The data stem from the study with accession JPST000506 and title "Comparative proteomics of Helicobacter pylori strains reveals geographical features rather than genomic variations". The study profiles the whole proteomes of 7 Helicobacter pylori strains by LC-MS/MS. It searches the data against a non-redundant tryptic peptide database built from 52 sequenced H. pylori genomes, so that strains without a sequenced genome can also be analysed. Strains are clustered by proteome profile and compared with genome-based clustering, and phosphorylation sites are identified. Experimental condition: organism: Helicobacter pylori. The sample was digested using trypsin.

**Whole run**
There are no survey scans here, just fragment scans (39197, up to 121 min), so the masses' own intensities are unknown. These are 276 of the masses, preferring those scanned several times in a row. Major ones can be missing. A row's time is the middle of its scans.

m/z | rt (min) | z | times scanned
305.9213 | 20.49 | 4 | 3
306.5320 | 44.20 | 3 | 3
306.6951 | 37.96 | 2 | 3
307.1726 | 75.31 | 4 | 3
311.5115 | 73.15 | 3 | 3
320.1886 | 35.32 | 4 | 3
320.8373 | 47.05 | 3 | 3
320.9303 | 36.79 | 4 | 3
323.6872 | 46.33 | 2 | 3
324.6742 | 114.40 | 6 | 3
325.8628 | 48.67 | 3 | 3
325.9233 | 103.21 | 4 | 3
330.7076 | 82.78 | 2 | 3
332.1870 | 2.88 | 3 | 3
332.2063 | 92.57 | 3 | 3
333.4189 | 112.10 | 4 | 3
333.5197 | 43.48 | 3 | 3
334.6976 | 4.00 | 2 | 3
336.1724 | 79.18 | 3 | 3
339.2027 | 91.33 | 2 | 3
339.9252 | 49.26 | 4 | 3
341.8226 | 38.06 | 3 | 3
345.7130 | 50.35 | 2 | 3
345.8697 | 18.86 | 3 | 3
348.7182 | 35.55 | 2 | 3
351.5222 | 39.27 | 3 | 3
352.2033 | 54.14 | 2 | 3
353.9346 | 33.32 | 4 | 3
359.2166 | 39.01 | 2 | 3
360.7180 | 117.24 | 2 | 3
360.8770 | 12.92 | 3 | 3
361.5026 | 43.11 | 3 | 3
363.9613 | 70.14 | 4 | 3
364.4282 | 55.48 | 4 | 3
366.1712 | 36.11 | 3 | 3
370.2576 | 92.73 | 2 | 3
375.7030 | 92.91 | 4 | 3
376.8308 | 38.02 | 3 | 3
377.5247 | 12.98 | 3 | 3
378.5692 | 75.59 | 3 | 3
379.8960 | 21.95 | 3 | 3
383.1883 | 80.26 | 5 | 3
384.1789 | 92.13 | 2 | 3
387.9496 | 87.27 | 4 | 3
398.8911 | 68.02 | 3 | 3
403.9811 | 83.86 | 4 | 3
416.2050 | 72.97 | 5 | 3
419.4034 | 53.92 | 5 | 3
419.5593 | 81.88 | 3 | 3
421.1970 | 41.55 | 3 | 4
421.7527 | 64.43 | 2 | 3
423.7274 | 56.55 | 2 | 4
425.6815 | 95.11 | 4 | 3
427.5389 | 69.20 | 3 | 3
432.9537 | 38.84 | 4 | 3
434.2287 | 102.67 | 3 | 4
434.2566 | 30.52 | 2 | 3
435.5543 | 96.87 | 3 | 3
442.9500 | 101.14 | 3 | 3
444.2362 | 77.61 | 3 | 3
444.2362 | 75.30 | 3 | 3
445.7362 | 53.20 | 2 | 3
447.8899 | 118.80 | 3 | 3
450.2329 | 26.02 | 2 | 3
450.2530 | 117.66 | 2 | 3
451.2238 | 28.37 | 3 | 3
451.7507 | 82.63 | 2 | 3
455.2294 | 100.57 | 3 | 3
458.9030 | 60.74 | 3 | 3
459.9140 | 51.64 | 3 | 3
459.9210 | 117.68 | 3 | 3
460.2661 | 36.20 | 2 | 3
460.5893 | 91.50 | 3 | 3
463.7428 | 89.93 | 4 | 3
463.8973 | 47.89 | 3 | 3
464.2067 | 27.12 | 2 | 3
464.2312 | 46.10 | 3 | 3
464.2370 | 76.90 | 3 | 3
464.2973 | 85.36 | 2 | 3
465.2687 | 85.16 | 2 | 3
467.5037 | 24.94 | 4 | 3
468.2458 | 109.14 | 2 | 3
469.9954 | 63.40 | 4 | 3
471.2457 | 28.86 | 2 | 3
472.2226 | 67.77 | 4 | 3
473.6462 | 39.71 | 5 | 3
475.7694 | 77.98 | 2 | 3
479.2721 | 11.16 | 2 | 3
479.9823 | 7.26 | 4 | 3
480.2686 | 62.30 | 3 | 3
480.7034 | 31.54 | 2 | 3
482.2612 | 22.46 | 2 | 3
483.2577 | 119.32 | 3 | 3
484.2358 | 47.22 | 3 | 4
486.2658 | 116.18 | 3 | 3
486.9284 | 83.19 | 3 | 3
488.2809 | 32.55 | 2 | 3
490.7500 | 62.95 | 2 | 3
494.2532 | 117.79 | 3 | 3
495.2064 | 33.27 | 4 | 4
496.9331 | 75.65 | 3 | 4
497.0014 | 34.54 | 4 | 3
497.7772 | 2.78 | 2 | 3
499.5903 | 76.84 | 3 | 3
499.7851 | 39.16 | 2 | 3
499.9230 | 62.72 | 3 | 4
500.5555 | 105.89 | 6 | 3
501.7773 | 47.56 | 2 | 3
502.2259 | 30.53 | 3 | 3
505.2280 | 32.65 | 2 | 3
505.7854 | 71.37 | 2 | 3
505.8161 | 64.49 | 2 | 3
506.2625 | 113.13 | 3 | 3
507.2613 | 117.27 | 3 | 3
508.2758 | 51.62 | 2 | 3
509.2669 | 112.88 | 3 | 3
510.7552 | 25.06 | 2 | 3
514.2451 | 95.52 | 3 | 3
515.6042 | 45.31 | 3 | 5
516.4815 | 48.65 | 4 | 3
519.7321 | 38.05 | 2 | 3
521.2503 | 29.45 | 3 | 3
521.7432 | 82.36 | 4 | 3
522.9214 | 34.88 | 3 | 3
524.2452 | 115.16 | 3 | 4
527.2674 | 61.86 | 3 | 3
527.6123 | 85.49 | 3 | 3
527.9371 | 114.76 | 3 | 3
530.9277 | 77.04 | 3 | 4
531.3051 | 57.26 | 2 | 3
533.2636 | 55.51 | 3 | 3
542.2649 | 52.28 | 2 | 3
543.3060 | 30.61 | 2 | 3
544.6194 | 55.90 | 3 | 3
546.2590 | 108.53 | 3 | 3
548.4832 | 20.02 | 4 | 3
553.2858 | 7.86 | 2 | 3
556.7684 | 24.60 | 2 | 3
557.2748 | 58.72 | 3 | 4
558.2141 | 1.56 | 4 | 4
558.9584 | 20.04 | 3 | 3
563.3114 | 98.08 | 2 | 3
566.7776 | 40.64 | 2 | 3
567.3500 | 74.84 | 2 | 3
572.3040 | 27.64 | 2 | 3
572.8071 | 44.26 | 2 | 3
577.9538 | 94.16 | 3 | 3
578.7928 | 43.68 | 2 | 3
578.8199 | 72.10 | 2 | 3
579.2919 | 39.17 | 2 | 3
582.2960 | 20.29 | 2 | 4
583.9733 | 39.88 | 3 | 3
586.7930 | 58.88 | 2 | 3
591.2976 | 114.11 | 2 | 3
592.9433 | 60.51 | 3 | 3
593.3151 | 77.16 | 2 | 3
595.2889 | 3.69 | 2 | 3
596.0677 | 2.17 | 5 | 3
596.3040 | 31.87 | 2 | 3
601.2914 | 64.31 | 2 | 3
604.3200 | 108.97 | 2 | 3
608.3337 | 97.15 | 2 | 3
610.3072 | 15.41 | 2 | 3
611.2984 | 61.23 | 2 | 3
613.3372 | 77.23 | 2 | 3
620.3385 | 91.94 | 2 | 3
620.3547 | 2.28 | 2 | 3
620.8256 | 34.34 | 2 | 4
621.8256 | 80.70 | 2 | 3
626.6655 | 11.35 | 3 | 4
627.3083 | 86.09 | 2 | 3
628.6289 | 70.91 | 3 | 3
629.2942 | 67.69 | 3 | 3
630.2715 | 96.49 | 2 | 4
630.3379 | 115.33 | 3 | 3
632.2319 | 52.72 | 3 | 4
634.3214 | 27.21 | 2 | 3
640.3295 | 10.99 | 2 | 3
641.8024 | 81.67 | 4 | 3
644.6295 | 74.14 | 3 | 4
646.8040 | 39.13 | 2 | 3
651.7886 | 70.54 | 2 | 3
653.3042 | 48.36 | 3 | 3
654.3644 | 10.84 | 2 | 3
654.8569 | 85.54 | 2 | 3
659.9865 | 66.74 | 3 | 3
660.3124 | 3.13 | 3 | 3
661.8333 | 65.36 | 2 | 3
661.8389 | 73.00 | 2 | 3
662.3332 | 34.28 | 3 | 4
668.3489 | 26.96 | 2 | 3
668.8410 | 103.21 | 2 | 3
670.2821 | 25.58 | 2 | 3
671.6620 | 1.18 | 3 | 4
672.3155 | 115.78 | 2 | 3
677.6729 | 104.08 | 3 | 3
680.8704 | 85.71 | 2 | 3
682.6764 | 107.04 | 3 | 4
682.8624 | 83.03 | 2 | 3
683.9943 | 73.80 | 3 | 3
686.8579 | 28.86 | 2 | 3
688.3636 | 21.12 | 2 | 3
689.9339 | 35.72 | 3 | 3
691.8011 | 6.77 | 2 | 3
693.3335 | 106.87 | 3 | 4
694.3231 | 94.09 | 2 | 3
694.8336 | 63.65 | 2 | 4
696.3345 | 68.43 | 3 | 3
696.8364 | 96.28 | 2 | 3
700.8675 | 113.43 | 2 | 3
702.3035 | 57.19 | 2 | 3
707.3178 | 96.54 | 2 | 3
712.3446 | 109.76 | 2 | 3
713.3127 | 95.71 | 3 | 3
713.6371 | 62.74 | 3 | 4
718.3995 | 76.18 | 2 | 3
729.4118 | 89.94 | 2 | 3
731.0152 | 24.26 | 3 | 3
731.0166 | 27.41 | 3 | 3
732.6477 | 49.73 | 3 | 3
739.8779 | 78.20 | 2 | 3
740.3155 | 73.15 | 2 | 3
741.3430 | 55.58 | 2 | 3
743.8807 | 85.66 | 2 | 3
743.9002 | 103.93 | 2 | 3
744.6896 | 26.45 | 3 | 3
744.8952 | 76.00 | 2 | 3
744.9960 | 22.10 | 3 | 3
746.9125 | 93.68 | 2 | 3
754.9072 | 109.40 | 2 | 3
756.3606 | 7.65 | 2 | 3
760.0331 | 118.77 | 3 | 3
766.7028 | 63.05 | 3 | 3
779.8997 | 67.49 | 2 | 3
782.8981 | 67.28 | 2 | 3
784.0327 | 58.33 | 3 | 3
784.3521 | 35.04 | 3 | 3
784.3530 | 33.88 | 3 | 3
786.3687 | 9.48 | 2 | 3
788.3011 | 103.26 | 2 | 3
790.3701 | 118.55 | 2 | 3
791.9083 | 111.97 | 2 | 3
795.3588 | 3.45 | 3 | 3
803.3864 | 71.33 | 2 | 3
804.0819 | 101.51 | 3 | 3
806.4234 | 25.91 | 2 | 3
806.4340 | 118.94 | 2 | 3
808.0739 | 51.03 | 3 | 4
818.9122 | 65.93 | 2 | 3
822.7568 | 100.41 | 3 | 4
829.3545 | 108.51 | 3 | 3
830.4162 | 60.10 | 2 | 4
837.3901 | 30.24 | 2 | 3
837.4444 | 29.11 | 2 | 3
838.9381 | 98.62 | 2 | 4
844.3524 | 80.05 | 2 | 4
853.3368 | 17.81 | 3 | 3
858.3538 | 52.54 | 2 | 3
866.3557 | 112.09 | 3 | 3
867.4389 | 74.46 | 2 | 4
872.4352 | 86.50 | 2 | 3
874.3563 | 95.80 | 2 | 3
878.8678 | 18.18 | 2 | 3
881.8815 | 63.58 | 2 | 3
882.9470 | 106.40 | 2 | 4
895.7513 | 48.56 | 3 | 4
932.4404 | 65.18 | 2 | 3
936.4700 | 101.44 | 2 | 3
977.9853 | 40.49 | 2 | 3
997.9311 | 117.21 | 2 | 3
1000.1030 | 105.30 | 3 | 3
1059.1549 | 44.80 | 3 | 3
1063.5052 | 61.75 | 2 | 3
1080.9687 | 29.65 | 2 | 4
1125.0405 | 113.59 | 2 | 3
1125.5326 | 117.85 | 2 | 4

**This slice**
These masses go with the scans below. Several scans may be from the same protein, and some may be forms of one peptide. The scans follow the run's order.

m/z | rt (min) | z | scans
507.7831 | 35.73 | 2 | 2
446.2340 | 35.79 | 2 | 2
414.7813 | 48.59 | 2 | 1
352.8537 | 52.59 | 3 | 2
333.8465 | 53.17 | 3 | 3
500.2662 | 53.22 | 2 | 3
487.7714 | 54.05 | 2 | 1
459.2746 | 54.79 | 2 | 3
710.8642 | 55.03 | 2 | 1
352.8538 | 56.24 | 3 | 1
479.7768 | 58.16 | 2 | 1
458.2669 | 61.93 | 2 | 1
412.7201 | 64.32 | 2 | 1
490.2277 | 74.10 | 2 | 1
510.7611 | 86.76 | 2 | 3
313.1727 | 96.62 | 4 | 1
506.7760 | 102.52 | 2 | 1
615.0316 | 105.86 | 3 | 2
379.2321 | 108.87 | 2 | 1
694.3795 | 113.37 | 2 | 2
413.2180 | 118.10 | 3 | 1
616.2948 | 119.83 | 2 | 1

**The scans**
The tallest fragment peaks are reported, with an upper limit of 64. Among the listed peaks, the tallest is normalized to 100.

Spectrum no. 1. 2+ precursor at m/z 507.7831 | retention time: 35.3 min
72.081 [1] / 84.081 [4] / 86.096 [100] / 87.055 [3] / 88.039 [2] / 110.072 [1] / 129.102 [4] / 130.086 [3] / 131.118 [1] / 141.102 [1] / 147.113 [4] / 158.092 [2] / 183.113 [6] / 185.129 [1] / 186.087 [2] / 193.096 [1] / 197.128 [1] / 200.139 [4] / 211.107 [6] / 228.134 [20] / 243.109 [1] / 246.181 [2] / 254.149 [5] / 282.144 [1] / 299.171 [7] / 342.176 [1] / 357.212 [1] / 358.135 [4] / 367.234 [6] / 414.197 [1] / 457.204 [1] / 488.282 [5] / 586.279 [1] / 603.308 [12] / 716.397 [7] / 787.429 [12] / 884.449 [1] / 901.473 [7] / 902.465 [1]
Peak annotations:
y1 +K 147.113
y2 +V 246.181
y4 +NQ 488.282
y5 +N(deam) 603.308
y6 +L 716.397
y7 +A 787.429
y8 +N 901.473
b2 +IN 228.134
b3 +A 299.171
y1-H2O 129.102
y1-NH3 130.086
y3-NH3 357.212
y5-NH3 586.279
y8-NH3 884.449
b2-NH3 211.107
b3-NH3 282.144
a2 200.139
NA-CO internal 158.092
AL internal 185.129
NA internal 186.087
NQ internal 243.109
NQV internal 342.176
N(deam)NQ internal 358.135
NALN(deam) internal 414.197
N(deam)NQV internal 457.204
immonium V 72.081
immonium K-NH3 84.081
immonium L/I 86.096
immonium N 87.055
Peptide matches:
- INALN(deam)NQVK | high, 95%
Source protein: a variant or close relative of Adhesin (alpA, A0PAQ8)

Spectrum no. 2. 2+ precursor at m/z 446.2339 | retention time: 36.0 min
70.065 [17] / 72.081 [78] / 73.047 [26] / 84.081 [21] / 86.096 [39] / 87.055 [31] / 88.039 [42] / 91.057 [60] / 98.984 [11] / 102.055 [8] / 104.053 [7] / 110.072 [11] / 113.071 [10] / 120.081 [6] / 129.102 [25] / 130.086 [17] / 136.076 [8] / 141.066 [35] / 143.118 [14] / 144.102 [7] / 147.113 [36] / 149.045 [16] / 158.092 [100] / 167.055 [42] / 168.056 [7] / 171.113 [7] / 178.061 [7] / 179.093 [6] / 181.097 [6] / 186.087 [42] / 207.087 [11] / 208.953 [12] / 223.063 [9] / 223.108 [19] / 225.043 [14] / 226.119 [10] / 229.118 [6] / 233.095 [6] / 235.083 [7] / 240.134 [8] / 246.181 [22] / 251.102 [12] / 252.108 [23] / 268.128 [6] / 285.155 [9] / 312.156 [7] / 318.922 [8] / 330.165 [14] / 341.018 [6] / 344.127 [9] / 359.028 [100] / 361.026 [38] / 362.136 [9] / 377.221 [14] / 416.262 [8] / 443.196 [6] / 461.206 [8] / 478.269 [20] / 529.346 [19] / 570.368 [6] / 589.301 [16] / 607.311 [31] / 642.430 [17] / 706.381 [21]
Peak annotations:
y1 +K 147.113
y2 +V 246.181
y3 +M 377.221
y4 +T 478.269
y5 +E 607.311
y6 +V 706.381
b2 +NA 186.087
b3 +V 285.155
y1-H2O 129.102
y1-NH3 130.086
y5-H2O 589.301
b3-NH3 268.128
a1 87.055
a2 158.092
VET-H2O internal 312.156
VET internal 330.165
ETM-H2O internal 344.127
ETM internal 362.136
VETM internal 461.206
immonium V 72.081
immonium K-NH3 84.081
immonium E 102.055
immonium M 104.053
Peptide matches:
- NAVETMVK | very high, 99%
Source protein: Enoyl-ACP reductase (F7218_01660, A0A1Q4N084)

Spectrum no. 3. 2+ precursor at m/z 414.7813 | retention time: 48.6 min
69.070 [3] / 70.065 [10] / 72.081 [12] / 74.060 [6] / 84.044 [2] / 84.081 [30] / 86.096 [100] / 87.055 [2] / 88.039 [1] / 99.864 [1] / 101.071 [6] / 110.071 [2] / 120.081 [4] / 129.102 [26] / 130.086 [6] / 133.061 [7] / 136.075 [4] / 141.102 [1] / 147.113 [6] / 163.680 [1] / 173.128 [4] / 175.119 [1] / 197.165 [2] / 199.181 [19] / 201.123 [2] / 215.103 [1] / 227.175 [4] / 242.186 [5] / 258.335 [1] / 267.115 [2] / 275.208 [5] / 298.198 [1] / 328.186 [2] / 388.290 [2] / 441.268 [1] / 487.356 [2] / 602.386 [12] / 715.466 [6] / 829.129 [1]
Peak annotations:
y1 +K 147.113
y2 +K 275.208
y3 +I 388.290
y4 +V 487.356
y5 +D 602.386
y6 +L 715.466
b2 +IL 227.175
b4 +DV 441.268
y1-H2O 129.102
y1-NH3 130.086
a2 199.181
DV internal 215.103
IK internal 242.186
LDV internal 328.186
immonium V 72.081
immonium K-NH3 84.081
immonium L/I 86.096
immonium D 88.039
Peptide matches:
- ILDVIKK | high, 90%
- LIDVLKK | very low, 5%
The sequence fits with Ile and with Leu.
Source protein: Penta-phosphate guanosine-3'-pyrophosphohydrolase (B0X56_00985, A0ABD6QYV1)

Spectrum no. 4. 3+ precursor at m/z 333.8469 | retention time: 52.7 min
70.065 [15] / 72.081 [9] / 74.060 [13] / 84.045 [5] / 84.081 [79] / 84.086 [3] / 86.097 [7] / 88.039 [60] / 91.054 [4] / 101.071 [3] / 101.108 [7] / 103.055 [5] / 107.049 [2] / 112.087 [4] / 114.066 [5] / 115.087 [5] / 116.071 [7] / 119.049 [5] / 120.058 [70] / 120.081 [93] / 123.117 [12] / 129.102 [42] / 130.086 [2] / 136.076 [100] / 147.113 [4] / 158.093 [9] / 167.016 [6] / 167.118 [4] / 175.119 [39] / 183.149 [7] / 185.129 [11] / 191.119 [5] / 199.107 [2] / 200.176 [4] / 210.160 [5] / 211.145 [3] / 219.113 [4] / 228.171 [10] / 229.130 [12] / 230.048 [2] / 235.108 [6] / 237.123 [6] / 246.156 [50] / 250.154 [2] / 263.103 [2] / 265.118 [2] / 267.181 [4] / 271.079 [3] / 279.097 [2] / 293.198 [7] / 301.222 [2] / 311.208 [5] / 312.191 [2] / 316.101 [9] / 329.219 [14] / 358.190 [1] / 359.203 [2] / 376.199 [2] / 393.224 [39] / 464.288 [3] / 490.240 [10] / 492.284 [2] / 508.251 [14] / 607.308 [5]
Peak annotations:
y1 +R 175.119
y2 +A 246.156
y3 +F 393.224
y4 +D 508.251
b2 +KV 228.171
b3 +T 329.219
b4 +Y 492.284
b5 +D 607.308
y1-NH3 158.093
y2-NH3 229.130
y3-NH3 376.199
y4-H2O 490.240
b2-H2O 210.160
b2-NH3 211.145
b3-H2O 311.208
b3-NH3 312.191
a1 101.108
a2 200.176
a3 301.222
a4 464.288
FA-CO internal 191.119
FA internal 219.113
DF-CO internal 235.108
TY-CO internal 237.123
DF internal 263.103
TY internal 265.118
YD internal 279.097
immonium V 72.081
immonium T 74.060
immonium K-NH3 84.081
immonium D 88.039
immonium R-NH3 112.087
immonium F 120.081
immonium Y 136.076
Peptide matches:
- KVTYDFAR | very high, 99%
Source protein: Isocitrate dehydrogenase [NADP] (icd, P56063)

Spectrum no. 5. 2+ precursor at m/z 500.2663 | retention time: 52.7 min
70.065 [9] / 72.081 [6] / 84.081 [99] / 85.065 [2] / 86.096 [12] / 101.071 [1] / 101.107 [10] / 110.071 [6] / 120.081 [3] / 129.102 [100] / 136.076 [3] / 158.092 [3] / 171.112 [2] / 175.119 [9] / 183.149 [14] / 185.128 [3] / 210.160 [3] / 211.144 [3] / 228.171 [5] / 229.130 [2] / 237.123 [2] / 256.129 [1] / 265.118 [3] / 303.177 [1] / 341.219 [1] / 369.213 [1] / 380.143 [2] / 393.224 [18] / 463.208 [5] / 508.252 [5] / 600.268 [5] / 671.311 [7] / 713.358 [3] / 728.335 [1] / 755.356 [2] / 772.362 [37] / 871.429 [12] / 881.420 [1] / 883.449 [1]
The same neutral mass as scan 4, in a different charge state and at about the same time. Recurring here: that scan's b2, y1, y3 and y4.
Peak annotations:
y1 +R 175.119
y3 +FA 393.224
y4 +D 508.252
y5 +Y 671.311
y6 +T 772.362
y7 +V 871.429
b2 +KV 228.171
y1-NH3 158.092
y2-NH3 229.130
b2-H2O 210.160
b2-NH3 211.144
a1 101.107
TYD internal 380.143
immonium V 72.081
immonium K-NH3 84.081
immonium F 120.081
immonium Y 136.076
Peptide matches:
- KVTYDFAR | very high, 99%
Source protein: Isocitrate dehydrogenase [NADP] (icd, P56063)

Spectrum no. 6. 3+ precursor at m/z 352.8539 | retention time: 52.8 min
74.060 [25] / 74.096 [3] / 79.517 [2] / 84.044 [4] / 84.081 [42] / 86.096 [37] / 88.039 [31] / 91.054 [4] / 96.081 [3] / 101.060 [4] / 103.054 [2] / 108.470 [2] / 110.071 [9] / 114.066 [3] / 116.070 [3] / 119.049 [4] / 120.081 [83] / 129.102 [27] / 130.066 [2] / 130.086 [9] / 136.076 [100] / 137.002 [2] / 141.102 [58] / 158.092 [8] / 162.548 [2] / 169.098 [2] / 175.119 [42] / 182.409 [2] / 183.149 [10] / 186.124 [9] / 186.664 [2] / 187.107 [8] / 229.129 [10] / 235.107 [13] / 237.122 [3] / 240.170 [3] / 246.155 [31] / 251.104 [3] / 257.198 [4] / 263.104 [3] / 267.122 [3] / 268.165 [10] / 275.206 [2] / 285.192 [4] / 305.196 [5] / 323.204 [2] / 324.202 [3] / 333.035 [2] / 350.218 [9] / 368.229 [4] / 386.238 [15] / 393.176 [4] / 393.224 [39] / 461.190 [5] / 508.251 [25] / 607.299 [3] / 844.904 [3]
Relative to scan 4, this peptide measures about 57.02 Da heavier. Shared peaks include that scan's y1, y2, y3 and y4. Moved by the same mass: that scan's b2 to 285.192, b3 to 386.238.
Peak annotations:
y1 +R 175.119
y2 +A 246.155
y3 +F 393.224
y4 +D 508.251
b1 +(cam)-K 186.124
b2 +V 285.192
b3 +T 386.238
y1-NH3 158.092
y2-NH3 229.129
b2-NH3 268.165
b3-H2O 368.229
a2 257.198
DF-CO internal 235.107
DF internal 263.104
immonium T 74.060
immonium K-NH3 84.081
immonium D 88.039
immonium F 120.081
immonium Y 136.076
Peptide matches:
- (cam)-KVTYDFAR | moderate, 65%
- K(cam)VTYDFAR | very low, 25%
The site of the modification is ambiguous.
Source protein: Isocitrate dehydrogenase [NADP] (icd, P56063)

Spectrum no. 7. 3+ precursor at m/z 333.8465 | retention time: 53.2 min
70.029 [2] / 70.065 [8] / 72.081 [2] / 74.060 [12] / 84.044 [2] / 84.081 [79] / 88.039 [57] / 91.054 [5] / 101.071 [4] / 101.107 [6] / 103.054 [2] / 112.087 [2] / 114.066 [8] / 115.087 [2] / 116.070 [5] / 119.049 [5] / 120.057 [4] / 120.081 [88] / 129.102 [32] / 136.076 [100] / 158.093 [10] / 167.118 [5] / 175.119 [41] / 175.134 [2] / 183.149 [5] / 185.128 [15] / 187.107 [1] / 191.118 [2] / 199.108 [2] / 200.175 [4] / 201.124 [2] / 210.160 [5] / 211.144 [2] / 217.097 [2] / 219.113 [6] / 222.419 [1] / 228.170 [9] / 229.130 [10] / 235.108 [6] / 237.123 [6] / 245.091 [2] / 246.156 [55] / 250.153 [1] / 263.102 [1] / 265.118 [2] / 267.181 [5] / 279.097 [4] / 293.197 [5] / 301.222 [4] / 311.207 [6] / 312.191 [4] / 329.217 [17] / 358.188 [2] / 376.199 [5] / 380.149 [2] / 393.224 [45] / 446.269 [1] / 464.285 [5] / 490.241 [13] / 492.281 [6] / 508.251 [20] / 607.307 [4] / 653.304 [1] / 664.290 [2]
Same neutral mass as scan 5, at another charge and at about the same time. Recurring here: that scan's b2, y1, y3 and y4.
Peak annotations:
y1 +R 175.119
y2 +A 246.156
y3 +F 393.224
y4 +D 508.251
b2 +KV 228.170
b3 +T 329.217
b4 +Y 492.281
b5 +D 607.307
y1-NH3 158.093
y2-NH3 229.130
y3-NH3 376.199
y4-H2O 490.241
y5-H2O 653.304
b2-H2O 210.160
b2-NH3 211.144
b3-H2O 311.207
b3-NH3 312.191
a1 101.107
a2 200.175
a3 301.222
a4 464.285
FA-CO internal 191.118
VT internal 201.124
FA internal 219.113
DF-CO internal 235.108
TY-CO internal 237.123
DF internal 263.102
TY internal 265.118
YD internal 279.097
immonium V 72.081
immonium T 74.060
immonium K-NH3 84.081
immonium D 88.039
immonium R-NH3 112.087
immonium F 120.081
immonium Y 136.076
Peptide matches:
- KVTYDFAR | very high, 99%
Source protein: Isocitrate dehydrogenase [NADP] (icd, P56063)

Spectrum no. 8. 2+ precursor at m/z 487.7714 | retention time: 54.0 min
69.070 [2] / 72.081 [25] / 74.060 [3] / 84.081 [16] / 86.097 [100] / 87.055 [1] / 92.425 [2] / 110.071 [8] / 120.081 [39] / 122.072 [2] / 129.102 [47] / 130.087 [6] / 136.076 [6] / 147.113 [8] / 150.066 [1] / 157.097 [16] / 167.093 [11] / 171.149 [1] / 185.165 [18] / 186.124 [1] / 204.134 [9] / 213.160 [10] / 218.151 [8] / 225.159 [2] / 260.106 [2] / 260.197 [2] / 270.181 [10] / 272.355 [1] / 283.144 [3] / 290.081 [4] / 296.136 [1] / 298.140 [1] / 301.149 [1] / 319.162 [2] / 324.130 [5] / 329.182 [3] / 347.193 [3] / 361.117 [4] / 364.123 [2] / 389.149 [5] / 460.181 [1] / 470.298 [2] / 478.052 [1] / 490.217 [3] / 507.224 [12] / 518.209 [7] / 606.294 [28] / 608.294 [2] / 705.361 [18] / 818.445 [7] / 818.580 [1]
Peak annotations:
y1 +K 147.113
y2 +A 218.151
y3 +E 347.193
y4 +C(cam) 507.224
y5 +V 606.294
y6 +V 705.361
y7 +I 818.445
b2 +GV 157.097
b3 +I 270.181
y1-NH3 130.087
y3-H2O 329.182
a2 129.102
VI-CO internal 185.165
VI internal 213.160
VC(cam) internal 260.106
C(cam)E internal 290.081
C(cam)EA internal 361.117
VC(cam)E internal 389.149
immonium V 72.081
immonium K-NH3 84.081
immonium L/I 86.097
Peptide matches:
- GVIVVC(cam)EAK | very high, 99%
Source protein: GTP cyclohydrolase 1 (folE, P56462)

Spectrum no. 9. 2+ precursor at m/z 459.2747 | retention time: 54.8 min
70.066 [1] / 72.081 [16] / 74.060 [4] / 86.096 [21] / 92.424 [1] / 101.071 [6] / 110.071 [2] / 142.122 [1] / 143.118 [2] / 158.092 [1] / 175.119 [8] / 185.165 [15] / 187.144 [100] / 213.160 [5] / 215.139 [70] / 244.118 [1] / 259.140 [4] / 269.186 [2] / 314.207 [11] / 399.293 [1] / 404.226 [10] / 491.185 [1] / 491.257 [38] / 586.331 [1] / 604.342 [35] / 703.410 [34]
Peak annotations:
y1 +R 175.119
y4 +GAT 404.226
y5 +S 491.257
y6 +I 604.342
y7 +V 703.410
b2 +TL 215.139
b3 +V 314.207
y1-NH3 158.092
y2-NH3 259.140
y6-H2O 586.331
a1 74.060
a2 187.144
LV-CO internal 185.165
LV internal 213.160
immonium V 72.081
immonium L/I 86.096
Peptide matches:
- TLVISGATR | very high, 99%
Source protein: Enoyl-ACP reductase (F7218_01660, A0A1Q4N084)

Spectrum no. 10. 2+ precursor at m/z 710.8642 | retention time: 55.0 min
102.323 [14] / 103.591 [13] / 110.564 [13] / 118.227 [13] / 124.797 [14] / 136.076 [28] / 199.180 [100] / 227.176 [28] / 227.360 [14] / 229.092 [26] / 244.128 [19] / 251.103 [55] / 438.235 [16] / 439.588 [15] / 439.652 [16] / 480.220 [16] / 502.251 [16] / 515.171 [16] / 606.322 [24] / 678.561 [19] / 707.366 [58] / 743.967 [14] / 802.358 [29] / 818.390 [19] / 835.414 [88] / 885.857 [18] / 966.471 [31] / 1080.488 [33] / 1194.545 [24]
Peak annotations:
y6 606.322
y7 +T 707.366
y8 +Q 835.414
y9 +M 966.471
y11 +NN 1194.545
b2 +IL 227.176
y8-NH3 818.390
b4-NH3 438.235
a2 199.180
NN internal 229.092
Peptide matches:
- ILNNMQTTTSAAR | high, 90%
Source protein: D-lactate dehydrogenase (cytochrome) (B0X41_07785, A0AB36KB91)

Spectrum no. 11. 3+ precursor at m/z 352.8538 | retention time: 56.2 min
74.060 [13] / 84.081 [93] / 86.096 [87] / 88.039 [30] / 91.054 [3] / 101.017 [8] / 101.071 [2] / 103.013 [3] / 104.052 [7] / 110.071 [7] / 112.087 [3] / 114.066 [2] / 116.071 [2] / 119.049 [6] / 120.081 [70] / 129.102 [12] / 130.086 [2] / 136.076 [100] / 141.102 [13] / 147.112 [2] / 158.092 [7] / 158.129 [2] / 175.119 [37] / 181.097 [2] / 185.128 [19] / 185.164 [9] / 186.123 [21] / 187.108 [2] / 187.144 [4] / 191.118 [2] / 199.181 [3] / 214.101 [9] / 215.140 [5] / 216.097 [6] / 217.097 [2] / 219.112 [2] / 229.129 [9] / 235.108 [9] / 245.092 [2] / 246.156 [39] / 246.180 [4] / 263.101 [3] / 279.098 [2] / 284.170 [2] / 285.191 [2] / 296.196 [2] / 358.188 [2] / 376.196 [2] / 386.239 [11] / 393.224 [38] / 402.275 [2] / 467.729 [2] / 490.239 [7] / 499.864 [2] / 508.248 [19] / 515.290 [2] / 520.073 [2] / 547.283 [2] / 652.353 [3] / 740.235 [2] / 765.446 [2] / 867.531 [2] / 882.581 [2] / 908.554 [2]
Relative to scan 4, this peptide measures about 57.02 Da heavier. Recurring here: scan 4's y1, y2, y3 and y4. Moved by the same mass: that scan's b2 to 285.191, b3 to 386.239.
Peak annotations:
y1 +R 175.119
y2 +A 246.156
y3 +F 393.224
y4 +D 508.248
b1 +(cam)-K 186.123
b2 +V 285.191
b3 +T 386.239
y1-NH3 158.092
y2-NH3 229.129
y3-NH3 376.196
y4-H2O 490.239
a1 158.129
FA-CO internal 191.118
FA internal 219.112
DF-CO internal 235.108
DF internal 263.101
YD internal 279.098
immonium T 74.060
immonium K-NH3 84.081
immonium D 88.039
immonium R-NH3 112.087
immonium F 120.081
immonium Y 136.076
Peptide matches:
- (cam)-KVTYDFAR | moderate, 65%
- K(cam)VTYDFAR | very low, 20%
The site of the modification is ambiguous.
Source protein: Isocitrate dehydrogenase [NADP] (icd, P56063)

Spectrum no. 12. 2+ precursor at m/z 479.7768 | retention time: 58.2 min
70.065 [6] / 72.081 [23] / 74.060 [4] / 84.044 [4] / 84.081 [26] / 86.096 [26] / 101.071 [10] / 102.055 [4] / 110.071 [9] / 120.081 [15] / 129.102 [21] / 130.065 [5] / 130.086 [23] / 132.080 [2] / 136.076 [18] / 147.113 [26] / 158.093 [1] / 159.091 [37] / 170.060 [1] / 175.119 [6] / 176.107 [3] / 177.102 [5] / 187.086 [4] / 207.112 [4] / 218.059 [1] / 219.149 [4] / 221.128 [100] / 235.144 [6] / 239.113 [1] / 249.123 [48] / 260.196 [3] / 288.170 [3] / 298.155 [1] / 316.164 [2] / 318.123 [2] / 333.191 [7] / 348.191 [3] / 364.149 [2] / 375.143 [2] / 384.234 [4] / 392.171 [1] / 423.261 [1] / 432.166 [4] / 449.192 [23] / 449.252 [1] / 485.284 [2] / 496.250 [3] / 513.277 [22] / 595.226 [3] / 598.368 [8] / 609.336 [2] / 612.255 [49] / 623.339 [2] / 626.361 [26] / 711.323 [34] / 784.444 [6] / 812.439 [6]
Peak annotations:
y1 +K 147.113
y2 +W 333.191
b3 +RVQ 384.234
b4 +E 513.277
b5 +L 626.361
b6 +W 812.439
y1-H2O 129.102
y1-NH3 130.086
y2-NH3 316.164
b4-NH3 496.250
b5-NH3 609.336
a4 485.284
a5 598.368
a6 784.444
immonium V 72.081
immonium E-H2O 84.044
immonium K-NH3 84.081
immonium L/I 86.096
immonium Q 101.071
immonium E 102.055
immonium W 159.091
Peptide matches:
- RVQELWK | high, 95%
Source protein: GTP cyclohydrolase 1 (folE, P56462)

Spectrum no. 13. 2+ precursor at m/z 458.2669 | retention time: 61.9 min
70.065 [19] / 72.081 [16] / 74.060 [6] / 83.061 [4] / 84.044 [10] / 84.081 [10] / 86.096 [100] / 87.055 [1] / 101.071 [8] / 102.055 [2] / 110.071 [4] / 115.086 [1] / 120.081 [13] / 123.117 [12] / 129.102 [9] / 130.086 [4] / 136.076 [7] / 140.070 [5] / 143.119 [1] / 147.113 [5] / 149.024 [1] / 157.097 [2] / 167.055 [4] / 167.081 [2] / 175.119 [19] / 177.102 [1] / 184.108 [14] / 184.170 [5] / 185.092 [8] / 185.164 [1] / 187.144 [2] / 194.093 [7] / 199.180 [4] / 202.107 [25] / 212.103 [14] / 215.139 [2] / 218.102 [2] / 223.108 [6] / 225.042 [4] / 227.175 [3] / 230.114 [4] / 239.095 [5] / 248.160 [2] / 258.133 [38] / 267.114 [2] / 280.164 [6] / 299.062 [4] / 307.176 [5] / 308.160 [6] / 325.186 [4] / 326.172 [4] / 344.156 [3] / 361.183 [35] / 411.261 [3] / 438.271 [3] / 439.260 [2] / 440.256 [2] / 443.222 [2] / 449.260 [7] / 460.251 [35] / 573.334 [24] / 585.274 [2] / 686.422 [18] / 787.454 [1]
Peak annotations:
y1 +R 175.119
y3 +GE 361.183
y4 +V 460.251
y5 +L 573.334
y6 +L 686.422
b2 +QT 230.114
y3-NH3 344.156
y4-NH3 443.222
b2-H2O 212.103
b3-H2O 325.186
b3-NH3 326.172
b4-H2O 438.271
b4-NH3 439.260
a1 101.071
precursor-H2O++ 449.260
VG-CO internal 129.102
VG internal 157.097
TL-CO internal 187.144
LL-CO internal 199.180
TL internal 215.139
LL internal 227.175
immonium V 72.081
immonium T 74.060
immonium E-H2O 84.044
immonium L/I 86.096
immonium E 102.055
Peptide matches:
- QTLLVGER | very high, 99%
Source protein: Metalloendopeptidase like protein (NCTC13338_01021, A0A377IRH3)

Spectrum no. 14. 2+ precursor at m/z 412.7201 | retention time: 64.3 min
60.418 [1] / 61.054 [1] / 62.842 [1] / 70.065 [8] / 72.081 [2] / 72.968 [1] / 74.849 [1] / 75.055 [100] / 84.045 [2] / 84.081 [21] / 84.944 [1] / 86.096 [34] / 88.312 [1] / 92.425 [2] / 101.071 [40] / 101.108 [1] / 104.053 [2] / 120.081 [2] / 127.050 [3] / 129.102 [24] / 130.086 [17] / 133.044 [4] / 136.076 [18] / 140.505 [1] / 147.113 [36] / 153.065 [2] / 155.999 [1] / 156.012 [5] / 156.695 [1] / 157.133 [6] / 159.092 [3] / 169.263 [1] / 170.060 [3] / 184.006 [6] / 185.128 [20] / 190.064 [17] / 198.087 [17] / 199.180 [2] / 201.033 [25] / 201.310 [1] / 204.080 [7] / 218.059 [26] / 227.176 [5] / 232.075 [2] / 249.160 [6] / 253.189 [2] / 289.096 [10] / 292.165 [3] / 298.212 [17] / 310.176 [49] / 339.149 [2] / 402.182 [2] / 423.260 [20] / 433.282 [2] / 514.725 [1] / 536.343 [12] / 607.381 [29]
Peak annotations:
y1 +K 147.113
y2 +Y 310.176
y3 +L 423.260
y4 +I 536.343
y5 +A 607.381
b2 +GC(cam) 218.059
b3 +A 289.096
b4 +I 402.182
y1-H2O 129.102
y1-NH3 130.086
y2-H2O 292.165
a2 190.064
AI-CO internal 157.133
AI internal 185.128
IL-CO internal 199.180
C(cam)A-CO internal 204.080
IL internal 227.176
C(cam)A internal 232.075
AIL internal 298.212
immonium K-NH3 84.081
immonium L/I 86.096
immonium K 101.108
immonium C(cam) 133.044
immonium Y 136.076
Peptide matches:
- GC(cam)AILYK | moderate, 65%
- GC(cam)ALLYK | very low, 30%
The sequence fits with Ile and with Leu.
Source protein: Glycine--tRNA ligase alpha subunit (glyQ, A0AB37UZK2)

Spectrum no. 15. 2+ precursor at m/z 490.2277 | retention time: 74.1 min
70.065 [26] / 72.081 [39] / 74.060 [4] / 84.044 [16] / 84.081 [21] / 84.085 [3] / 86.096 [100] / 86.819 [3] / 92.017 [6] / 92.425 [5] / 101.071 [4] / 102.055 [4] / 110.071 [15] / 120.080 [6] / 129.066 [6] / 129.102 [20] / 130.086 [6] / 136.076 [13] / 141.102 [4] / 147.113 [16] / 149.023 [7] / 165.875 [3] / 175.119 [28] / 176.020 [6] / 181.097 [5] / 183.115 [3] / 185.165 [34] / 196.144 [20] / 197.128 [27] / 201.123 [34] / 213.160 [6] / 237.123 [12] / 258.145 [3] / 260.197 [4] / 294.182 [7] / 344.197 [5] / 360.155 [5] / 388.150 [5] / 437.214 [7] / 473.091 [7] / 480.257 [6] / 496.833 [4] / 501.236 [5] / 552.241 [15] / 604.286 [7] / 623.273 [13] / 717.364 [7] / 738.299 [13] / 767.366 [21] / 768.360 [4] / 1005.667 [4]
Peak annotations:
y1 +R 175.119
y3 +FD 437.214
y4 +D 552.241
y5 +A 623.273
y6 +D 738.299
a1 101.071
immonium Q-NH3 84.044
immonium L/I 86.096
immonium F 120.080
Peptide matches:
- QIDADFDR | very high, 99%
Source protein: Enoyl-ACP reductase (F7218_01660, A0A1Q4N084)

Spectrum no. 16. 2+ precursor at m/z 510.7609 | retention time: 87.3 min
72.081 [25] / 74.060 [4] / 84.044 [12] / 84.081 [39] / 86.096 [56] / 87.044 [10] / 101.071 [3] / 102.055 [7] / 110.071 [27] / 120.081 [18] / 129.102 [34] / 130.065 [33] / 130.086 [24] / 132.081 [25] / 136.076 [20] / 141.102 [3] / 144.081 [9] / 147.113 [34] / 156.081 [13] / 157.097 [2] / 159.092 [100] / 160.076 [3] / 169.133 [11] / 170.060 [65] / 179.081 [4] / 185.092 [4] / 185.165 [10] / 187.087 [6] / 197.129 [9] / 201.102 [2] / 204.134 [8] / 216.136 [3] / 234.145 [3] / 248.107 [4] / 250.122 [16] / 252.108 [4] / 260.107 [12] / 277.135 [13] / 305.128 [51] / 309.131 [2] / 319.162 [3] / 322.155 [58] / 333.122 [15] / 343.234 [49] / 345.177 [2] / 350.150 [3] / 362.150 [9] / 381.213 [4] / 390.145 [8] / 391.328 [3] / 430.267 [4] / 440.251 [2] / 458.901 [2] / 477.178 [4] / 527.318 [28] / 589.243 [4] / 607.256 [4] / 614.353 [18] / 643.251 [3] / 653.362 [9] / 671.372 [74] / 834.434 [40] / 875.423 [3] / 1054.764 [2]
Peak annotations:
y1 +K 147.113
y3 +PV 343.234
y4 +S 430.267
y5 +P 527.318
y6 +S 614.353
y7 +G 671.372
y8 +Y 834.434
b2 +WY 350.150
y1-H2O 129.102
y1-NH3 130.086
y7-H2O 653.362
a2 322.155
SP-CO internal 157.097
PV-CO internal 169.133
SP internal 185.092
PV internal 197.129
PSPV internal 381.213
immonium V 72.081
immonium K-NH3 84.081
immonium Y 136.076
immonium W 159.092
Peptide matches:
- WYGSPSPVK | very high, 99%
Source protein: Isocitrate dehydrogenase [NADP] (icd, P56063)

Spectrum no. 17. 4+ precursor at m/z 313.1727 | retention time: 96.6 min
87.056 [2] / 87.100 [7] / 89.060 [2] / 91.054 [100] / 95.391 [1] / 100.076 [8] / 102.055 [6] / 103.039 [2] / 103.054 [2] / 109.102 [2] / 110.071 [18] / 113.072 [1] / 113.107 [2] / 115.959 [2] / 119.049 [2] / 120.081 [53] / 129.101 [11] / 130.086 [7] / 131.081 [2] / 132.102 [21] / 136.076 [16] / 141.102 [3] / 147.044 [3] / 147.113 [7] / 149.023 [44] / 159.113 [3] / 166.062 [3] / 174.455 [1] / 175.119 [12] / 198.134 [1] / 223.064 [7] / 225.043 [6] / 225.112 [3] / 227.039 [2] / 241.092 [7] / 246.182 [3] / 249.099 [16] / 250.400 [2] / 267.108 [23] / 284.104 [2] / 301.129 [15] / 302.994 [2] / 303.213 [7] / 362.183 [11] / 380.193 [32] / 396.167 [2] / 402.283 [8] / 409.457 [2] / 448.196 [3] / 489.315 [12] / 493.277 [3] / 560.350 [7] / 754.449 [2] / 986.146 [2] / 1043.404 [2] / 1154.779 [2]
Peak annotations:
y1 +R 175.119
y2 +K 303.213
y3 +V 402.283
y4 +S 489.315
y5 +A 560.350
b2 +YH 301.129
b3 +F 448.196
immonium E 102.055
immonium H 110.071
immonium F 120.081
immonium Y 136.076
Peptide matches:
- YHFEIASVKR | very high, 99%
Source protein: Glycine--tRNA ligase alpha subunit (glyQ, A0AB37UZK2)

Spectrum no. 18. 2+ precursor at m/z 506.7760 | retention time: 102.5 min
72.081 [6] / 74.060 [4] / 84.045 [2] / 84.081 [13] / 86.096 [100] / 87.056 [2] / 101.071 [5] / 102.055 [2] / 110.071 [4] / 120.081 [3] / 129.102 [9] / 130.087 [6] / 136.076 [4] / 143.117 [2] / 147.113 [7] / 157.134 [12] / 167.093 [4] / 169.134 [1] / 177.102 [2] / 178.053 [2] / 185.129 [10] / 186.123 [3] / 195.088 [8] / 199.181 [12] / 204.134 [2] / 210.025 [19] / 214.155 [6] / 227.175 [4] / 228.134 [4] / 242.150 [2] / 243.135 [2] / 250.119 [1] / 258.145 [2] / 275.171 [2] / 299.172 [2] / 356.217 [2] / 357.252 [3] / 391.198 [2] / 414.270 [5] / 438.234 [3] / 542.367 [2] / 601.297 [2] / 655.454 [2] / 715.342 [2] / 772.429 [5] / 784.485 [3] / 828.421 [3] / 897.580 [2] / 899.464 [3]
Peak annotations:
y1 +K 147.113
y2 +Q 275.171
y3 +Y 438.234
y4 +Y 601.297
y5 +N 715.342
y6 +L 828.421
y7 +A 899.464
b2 +IA 185.129
y1-H2O 129.102
y1-NH3 130.087
y2-NH3 258.145
a2 157.134
LN internal 228.134
ALN internal 299.172
LNY internal 391.198
immonium Q-NH3 84.045
immonium K-NH3 84.081
immonium L/I 86.096
immonium N 87.056
immonium Q 101.071
immonium Y 136.076
Peptide matches:
- IALNYYQK | very high, 99%
Source protein: a variant or close relative of D-lactate dehydrogenase (cytochrome) (B0X41_07785, A0AB36KB91)

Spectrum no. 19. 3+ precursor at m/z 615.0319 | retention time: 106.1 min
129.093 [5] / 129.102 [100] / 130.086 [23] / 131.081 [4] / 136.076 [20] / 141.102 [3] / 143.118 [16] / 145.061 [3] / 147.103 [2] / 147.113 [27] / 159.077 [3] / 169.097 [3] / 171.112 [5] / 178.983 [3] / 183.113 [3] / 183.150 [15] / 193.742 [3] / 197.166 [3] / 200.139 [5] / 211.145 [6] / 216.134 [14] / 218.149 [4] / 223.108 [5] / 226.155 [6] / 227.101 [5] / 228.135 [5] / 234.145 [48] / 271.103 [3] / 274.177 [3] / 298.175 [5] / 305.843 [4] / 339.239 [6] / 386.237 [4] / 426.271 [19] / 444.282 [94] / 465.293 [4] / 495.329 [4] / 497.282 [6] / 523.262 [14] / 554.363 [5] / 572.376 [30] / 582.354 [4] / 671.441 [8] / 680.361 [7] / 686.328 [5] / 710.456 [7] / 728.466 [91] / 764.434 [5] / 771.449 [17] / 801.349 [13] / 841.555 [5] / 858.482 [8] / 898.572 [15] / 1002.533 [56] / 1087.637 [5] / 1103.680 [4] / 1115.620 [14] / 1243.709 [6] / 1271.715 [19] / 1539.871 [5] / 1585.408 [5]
Peak annotations:
y1 +K 147.113
y2 +S 234.145
y4 +PI 444.282
y5 +K 572.376
y6 +V 671.441
y7 +G 728.466
y8 +I 841.555
y9 +G 898.572
b6 771.449
b7 +S 858.482
b9 +SG 1002.533
b10 +I 1115.620
b12 +GV 1271.715
y1-H2O 129.102
y1-NH3 130.086
y2-H2O 216.134
y4-H2O 426.271
y5-H2O 554.363
y7-H2O 710.456
a12 1243.709
GI-CO internal 143.118
SG internal 145.061
GI internal 171.112
PI-CO internal 183.150
PI internal 211.145
KP internal 226.155
PE internal 227.101
GIG internal 228.135
PIS internal 298.175
KPI internal 339.239
Peptide matches:
- KIRFPESSGIGVKPISK | very high, 99%
Source protein: Isocitrate dehydrogenase [NADP] (icd, P56063)

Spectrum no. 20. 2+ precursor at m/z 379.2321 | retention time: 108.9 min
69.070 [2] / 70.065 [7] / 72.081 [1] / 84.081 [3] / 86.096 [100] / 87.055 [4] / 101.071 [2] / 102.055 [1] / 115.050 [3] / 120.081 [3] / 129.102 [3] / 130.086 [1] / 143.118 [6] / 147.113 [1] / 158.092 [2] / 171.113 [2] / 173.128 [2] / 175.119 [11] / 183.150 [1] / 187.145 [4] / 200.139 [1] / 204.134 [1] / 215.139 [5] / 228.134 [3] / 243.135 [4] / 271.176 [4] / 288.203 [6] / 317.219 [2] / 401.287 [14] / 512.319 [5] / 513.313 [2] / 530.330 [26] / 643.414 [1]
Peak annotations:
y1 +R 175.119
y2 +L 288.203
y3 +I 401.287
y4 +E 530.330
y5 +I 643.414
b2 +GG 115.050
b3 +I 228.134
y1-NH3 158.092
y2-NH3 271.176
y4-H2O 512.319
a2 87.055
a3 200.139
GI-CO internal 143.118
GI internal 171.113
IE-CO internal 215.139
IE internal 243.135
immonium L/I 86.096
immonium E 102.055
Peptide matches:
- GGIEILR | very high, 99%
Source protein: Penta-phosphate guanosine-3'-pyrophosphohydrolase (B0X56_00985, A0ABD6QYV1)

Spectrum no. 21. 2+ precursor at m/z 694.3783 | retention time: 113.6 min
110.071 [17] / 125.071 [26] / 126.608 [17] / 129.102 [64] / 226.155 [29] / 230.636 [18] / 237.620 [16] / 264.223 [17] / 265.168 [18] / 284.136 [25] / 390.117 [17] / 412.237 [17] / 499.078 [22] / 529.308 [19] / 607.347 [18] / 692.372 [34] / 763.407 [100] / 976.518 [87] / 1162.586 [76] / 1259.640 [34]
Peak annotations:
y5 529.308
y6 +Y 692.372
y7 +A 763.407
y9 +NV 976.518
y10 +W 1162.586
y11 +P 1259.640
b2 +KP 226.155
b3 +W 412.237
PW internal 284.136
Peptide matches:
- KPWNVAYVAPSR | very high, 99%
Source protein: Glycine--tRNA ligase alpha subunit (glyQ, A0AB37UZK2)

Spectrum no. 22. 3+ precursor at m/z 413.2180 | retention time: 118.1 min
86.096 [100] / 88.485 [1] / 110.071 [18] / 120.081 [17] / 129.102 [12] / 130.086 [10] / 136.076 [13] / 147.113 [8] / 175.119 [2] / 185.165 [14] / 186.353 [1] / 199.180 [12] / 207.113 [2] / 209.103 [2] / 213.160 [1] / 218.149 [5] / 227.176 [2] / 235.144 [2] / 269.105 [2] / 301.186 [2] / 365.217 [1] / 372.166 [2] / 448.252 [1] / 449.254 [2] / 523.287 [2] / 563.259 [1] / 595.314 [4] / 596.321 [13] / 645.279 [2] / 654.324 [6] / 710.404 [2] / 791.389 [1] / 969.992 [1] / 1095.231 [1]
Peak annotations:
y1 +K 147.113
y2 +A 218.149
y3 +F 365.217
y5 +SA 523.287
y6 +M 654.324
y7 +H 791.389
b2 +LV 213.160
y1-H2O 129.102
y1-NH3 130.086
a2 185.165
AH internal 209.103
HM internal 269.105
YAH internal 372.166
immonium L/I 86.096
immonium H 110.071
immonium F 120.081
immonium Y 136.076
Peptide matches:
- LVYAHMSAFAK | very high, 99%
Source protein: a variant or close relative of Metalloendopeptidase like protein (NCTC13338_01021, A0A377IRH3)

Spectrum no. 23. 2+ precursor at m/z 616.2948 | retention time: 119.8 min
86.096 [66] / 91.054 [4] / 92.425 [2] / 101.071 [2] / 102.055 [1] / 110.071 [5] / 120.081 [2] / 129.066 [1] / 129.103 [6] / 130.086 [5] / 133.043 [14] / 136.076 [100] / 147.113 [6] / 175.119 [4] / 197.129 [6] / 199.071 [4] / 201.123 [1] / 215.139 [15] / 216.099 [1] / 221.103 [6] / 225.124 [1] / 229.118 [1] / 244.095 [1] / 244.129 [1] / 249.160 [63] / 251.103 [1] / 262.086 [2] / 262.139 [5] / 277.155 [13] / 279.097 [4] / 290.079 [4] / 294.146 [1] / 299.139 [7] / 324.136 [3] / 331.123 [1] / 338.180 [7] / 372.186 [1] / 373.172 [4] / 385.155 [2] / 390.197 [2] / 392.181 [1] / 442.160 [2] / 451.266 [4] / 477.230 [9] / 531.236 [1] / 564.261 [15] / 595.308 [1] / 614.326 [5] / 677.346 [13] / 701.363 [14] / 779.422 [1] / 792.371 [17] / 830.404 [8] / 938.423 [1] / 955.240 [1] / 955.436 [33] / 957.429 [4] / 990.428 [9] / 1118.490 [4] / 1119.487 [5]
Peak annotations:
y1 +K 147.113
y2 +D 262.139
y3 +Q 390.197
y4 +S 477.230
y5 +S 564.261
y6 +L 677.346
y7 +N(deam) 792.371
y8 +Y 955.436
y9 +Y 1118.490
b2 +LY 277.155
y1-H2O 129.103
y1-NH3 130.086
y2-H2O 244.129
y3-H2O 372.186
y3-NH3 373.172
a2 249.160
LS internal 201.123
SQ internal 216.099
N(deam)L internal 229.118
QD internal 244.095
YN(deam)-CO internal 251.103
YN(deam) internal 279.097
SQD internal 331.123
YN(deam)L internal 392.181
YYN(deam) internal 442.160
immonium L/I 86.096
immonium Q 101.071
immonium Y 136.076
y9 iso1 1119.487
Peptide matches:
- LYYN(deam)LSSQDK | very high, 99%
Source protein: Metalloendopeptidase like protein (NCTC13338_01021, A0A377IRH3)

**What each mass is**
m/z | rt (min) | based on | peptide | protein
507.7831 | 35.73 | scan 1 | INALN(deam)NQVK | a variant or close relative of alpA
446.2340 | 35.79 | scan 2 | NAVETMVK | Enoyl-ACP reductase (A0A1Q4N084)
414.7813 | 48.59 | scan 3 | ILDVIKK | Penta-phosphate guanosine-3'-pyrophosphohydrolase (A0ABD6QYV1)
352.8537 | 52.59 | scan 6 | (cam)-KVTYDFAR (site uncertain) | icd
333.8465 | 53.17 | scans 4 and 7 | KVTYDFAR | icd
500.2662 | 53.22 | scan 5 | KVTYDFAR | icd
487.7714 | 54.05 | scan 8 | GVIVVC(cam)EAK | folE
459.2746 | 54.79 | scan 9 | TLVISGATR | Enoyl-ACP reductase (A0A1Q4N084)
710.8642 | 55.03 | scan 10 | ILNNMQTTTSAAR | D-lactate dehydrogenase (cytochrome) (A0AB36KB91)
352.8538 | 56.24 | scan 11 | (cam)-KVTYDFAR (site uncertain) | icd
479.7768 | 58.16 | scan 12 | RVQELWK | folE
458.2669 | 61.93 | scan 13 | QTLLVGER | Metalloendopeptidase like protein (A0A377IRH3)
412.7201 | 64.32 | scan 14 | GC(cam)AILYK (I or L uncertain) | glyQ
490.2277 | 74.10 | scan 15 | QIDADFDR | Enoyl-ACP reductase (A0A1Q4N084)
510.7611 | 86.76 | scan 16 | WYGSPSPVK | icd
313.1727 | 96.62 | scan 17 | YHFEIASVKR | glyQ
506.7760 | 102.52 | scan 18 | IALNYYQK | a variant or close relative of D-lactate dehydrogenase (cytochrome) (A0AB36KB91)
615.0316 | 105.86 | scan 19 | KIRFPESSGIGVKPISK | icd
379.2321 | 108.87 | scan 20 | GGIEILR | Penta-phosphate guanosine-3'-pyrophosphohydrolase (A0ABD6QYV1)
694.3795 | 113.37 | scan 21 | KPWNVAYVAPSR | glyQ
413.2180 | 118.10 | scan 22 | LVYAHMSAFAK | a variant or close relative of Metalloendopeptidase like protein (A0A377IRH3)
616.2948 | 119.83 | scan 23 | LYYN(deam)LSSQDK | Metalloendopeptidase like protein (A0A377IRH3)

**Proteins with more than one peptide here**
- Scans 2, 9 and 15: 3 peptides of Enoyl-ACP reductase (F7218_01660, A0A1Q4N084). These scans cover residues 11-19, 81-88 and 171-178 of its 262 residues.
- Scans 3 and 20: 2 peptides of Penta-phosphate guanosine-3'-pyrophosphohydrolase (B0X56_00985, A0ABD6QYV1). These scans cover residues 15-21 and 27-33 of its 776 residues.
- Scans 4, 5, 6, 7, 11, 16 and 19: 3 peptides of Isocitrate dehydrogenase [NADP] (icd, P56063). These scans cover residues 143-151, 196-212 and 397-404 of its 425 residues.
- Scans 8 and 12: 2 peptides of GTP cyclohydrolase 1 (folE, P56462). These scans cover residues 27-33 and 131-139 of its 180 residues.
- Scans 10 and 18: 2 peptides of D-lactate dehydrogenase (cytochrome) (B0X41_07785, A0AB36KB91) or of its close relatives.
- Scans 13, 22 and 23: 3 peptides of Metalloendopeptidase like protein (NCTC13338_01021, A0A377IRH3) or of its close relatives.
- Scans 14, 17 and 21: 3 peptides of Glycine--tRNA ligase alpha subunit (glyQ, A0AB37UZK2). These scans cover residues 47-58, 204-213 and 275-281 of its 298 residues.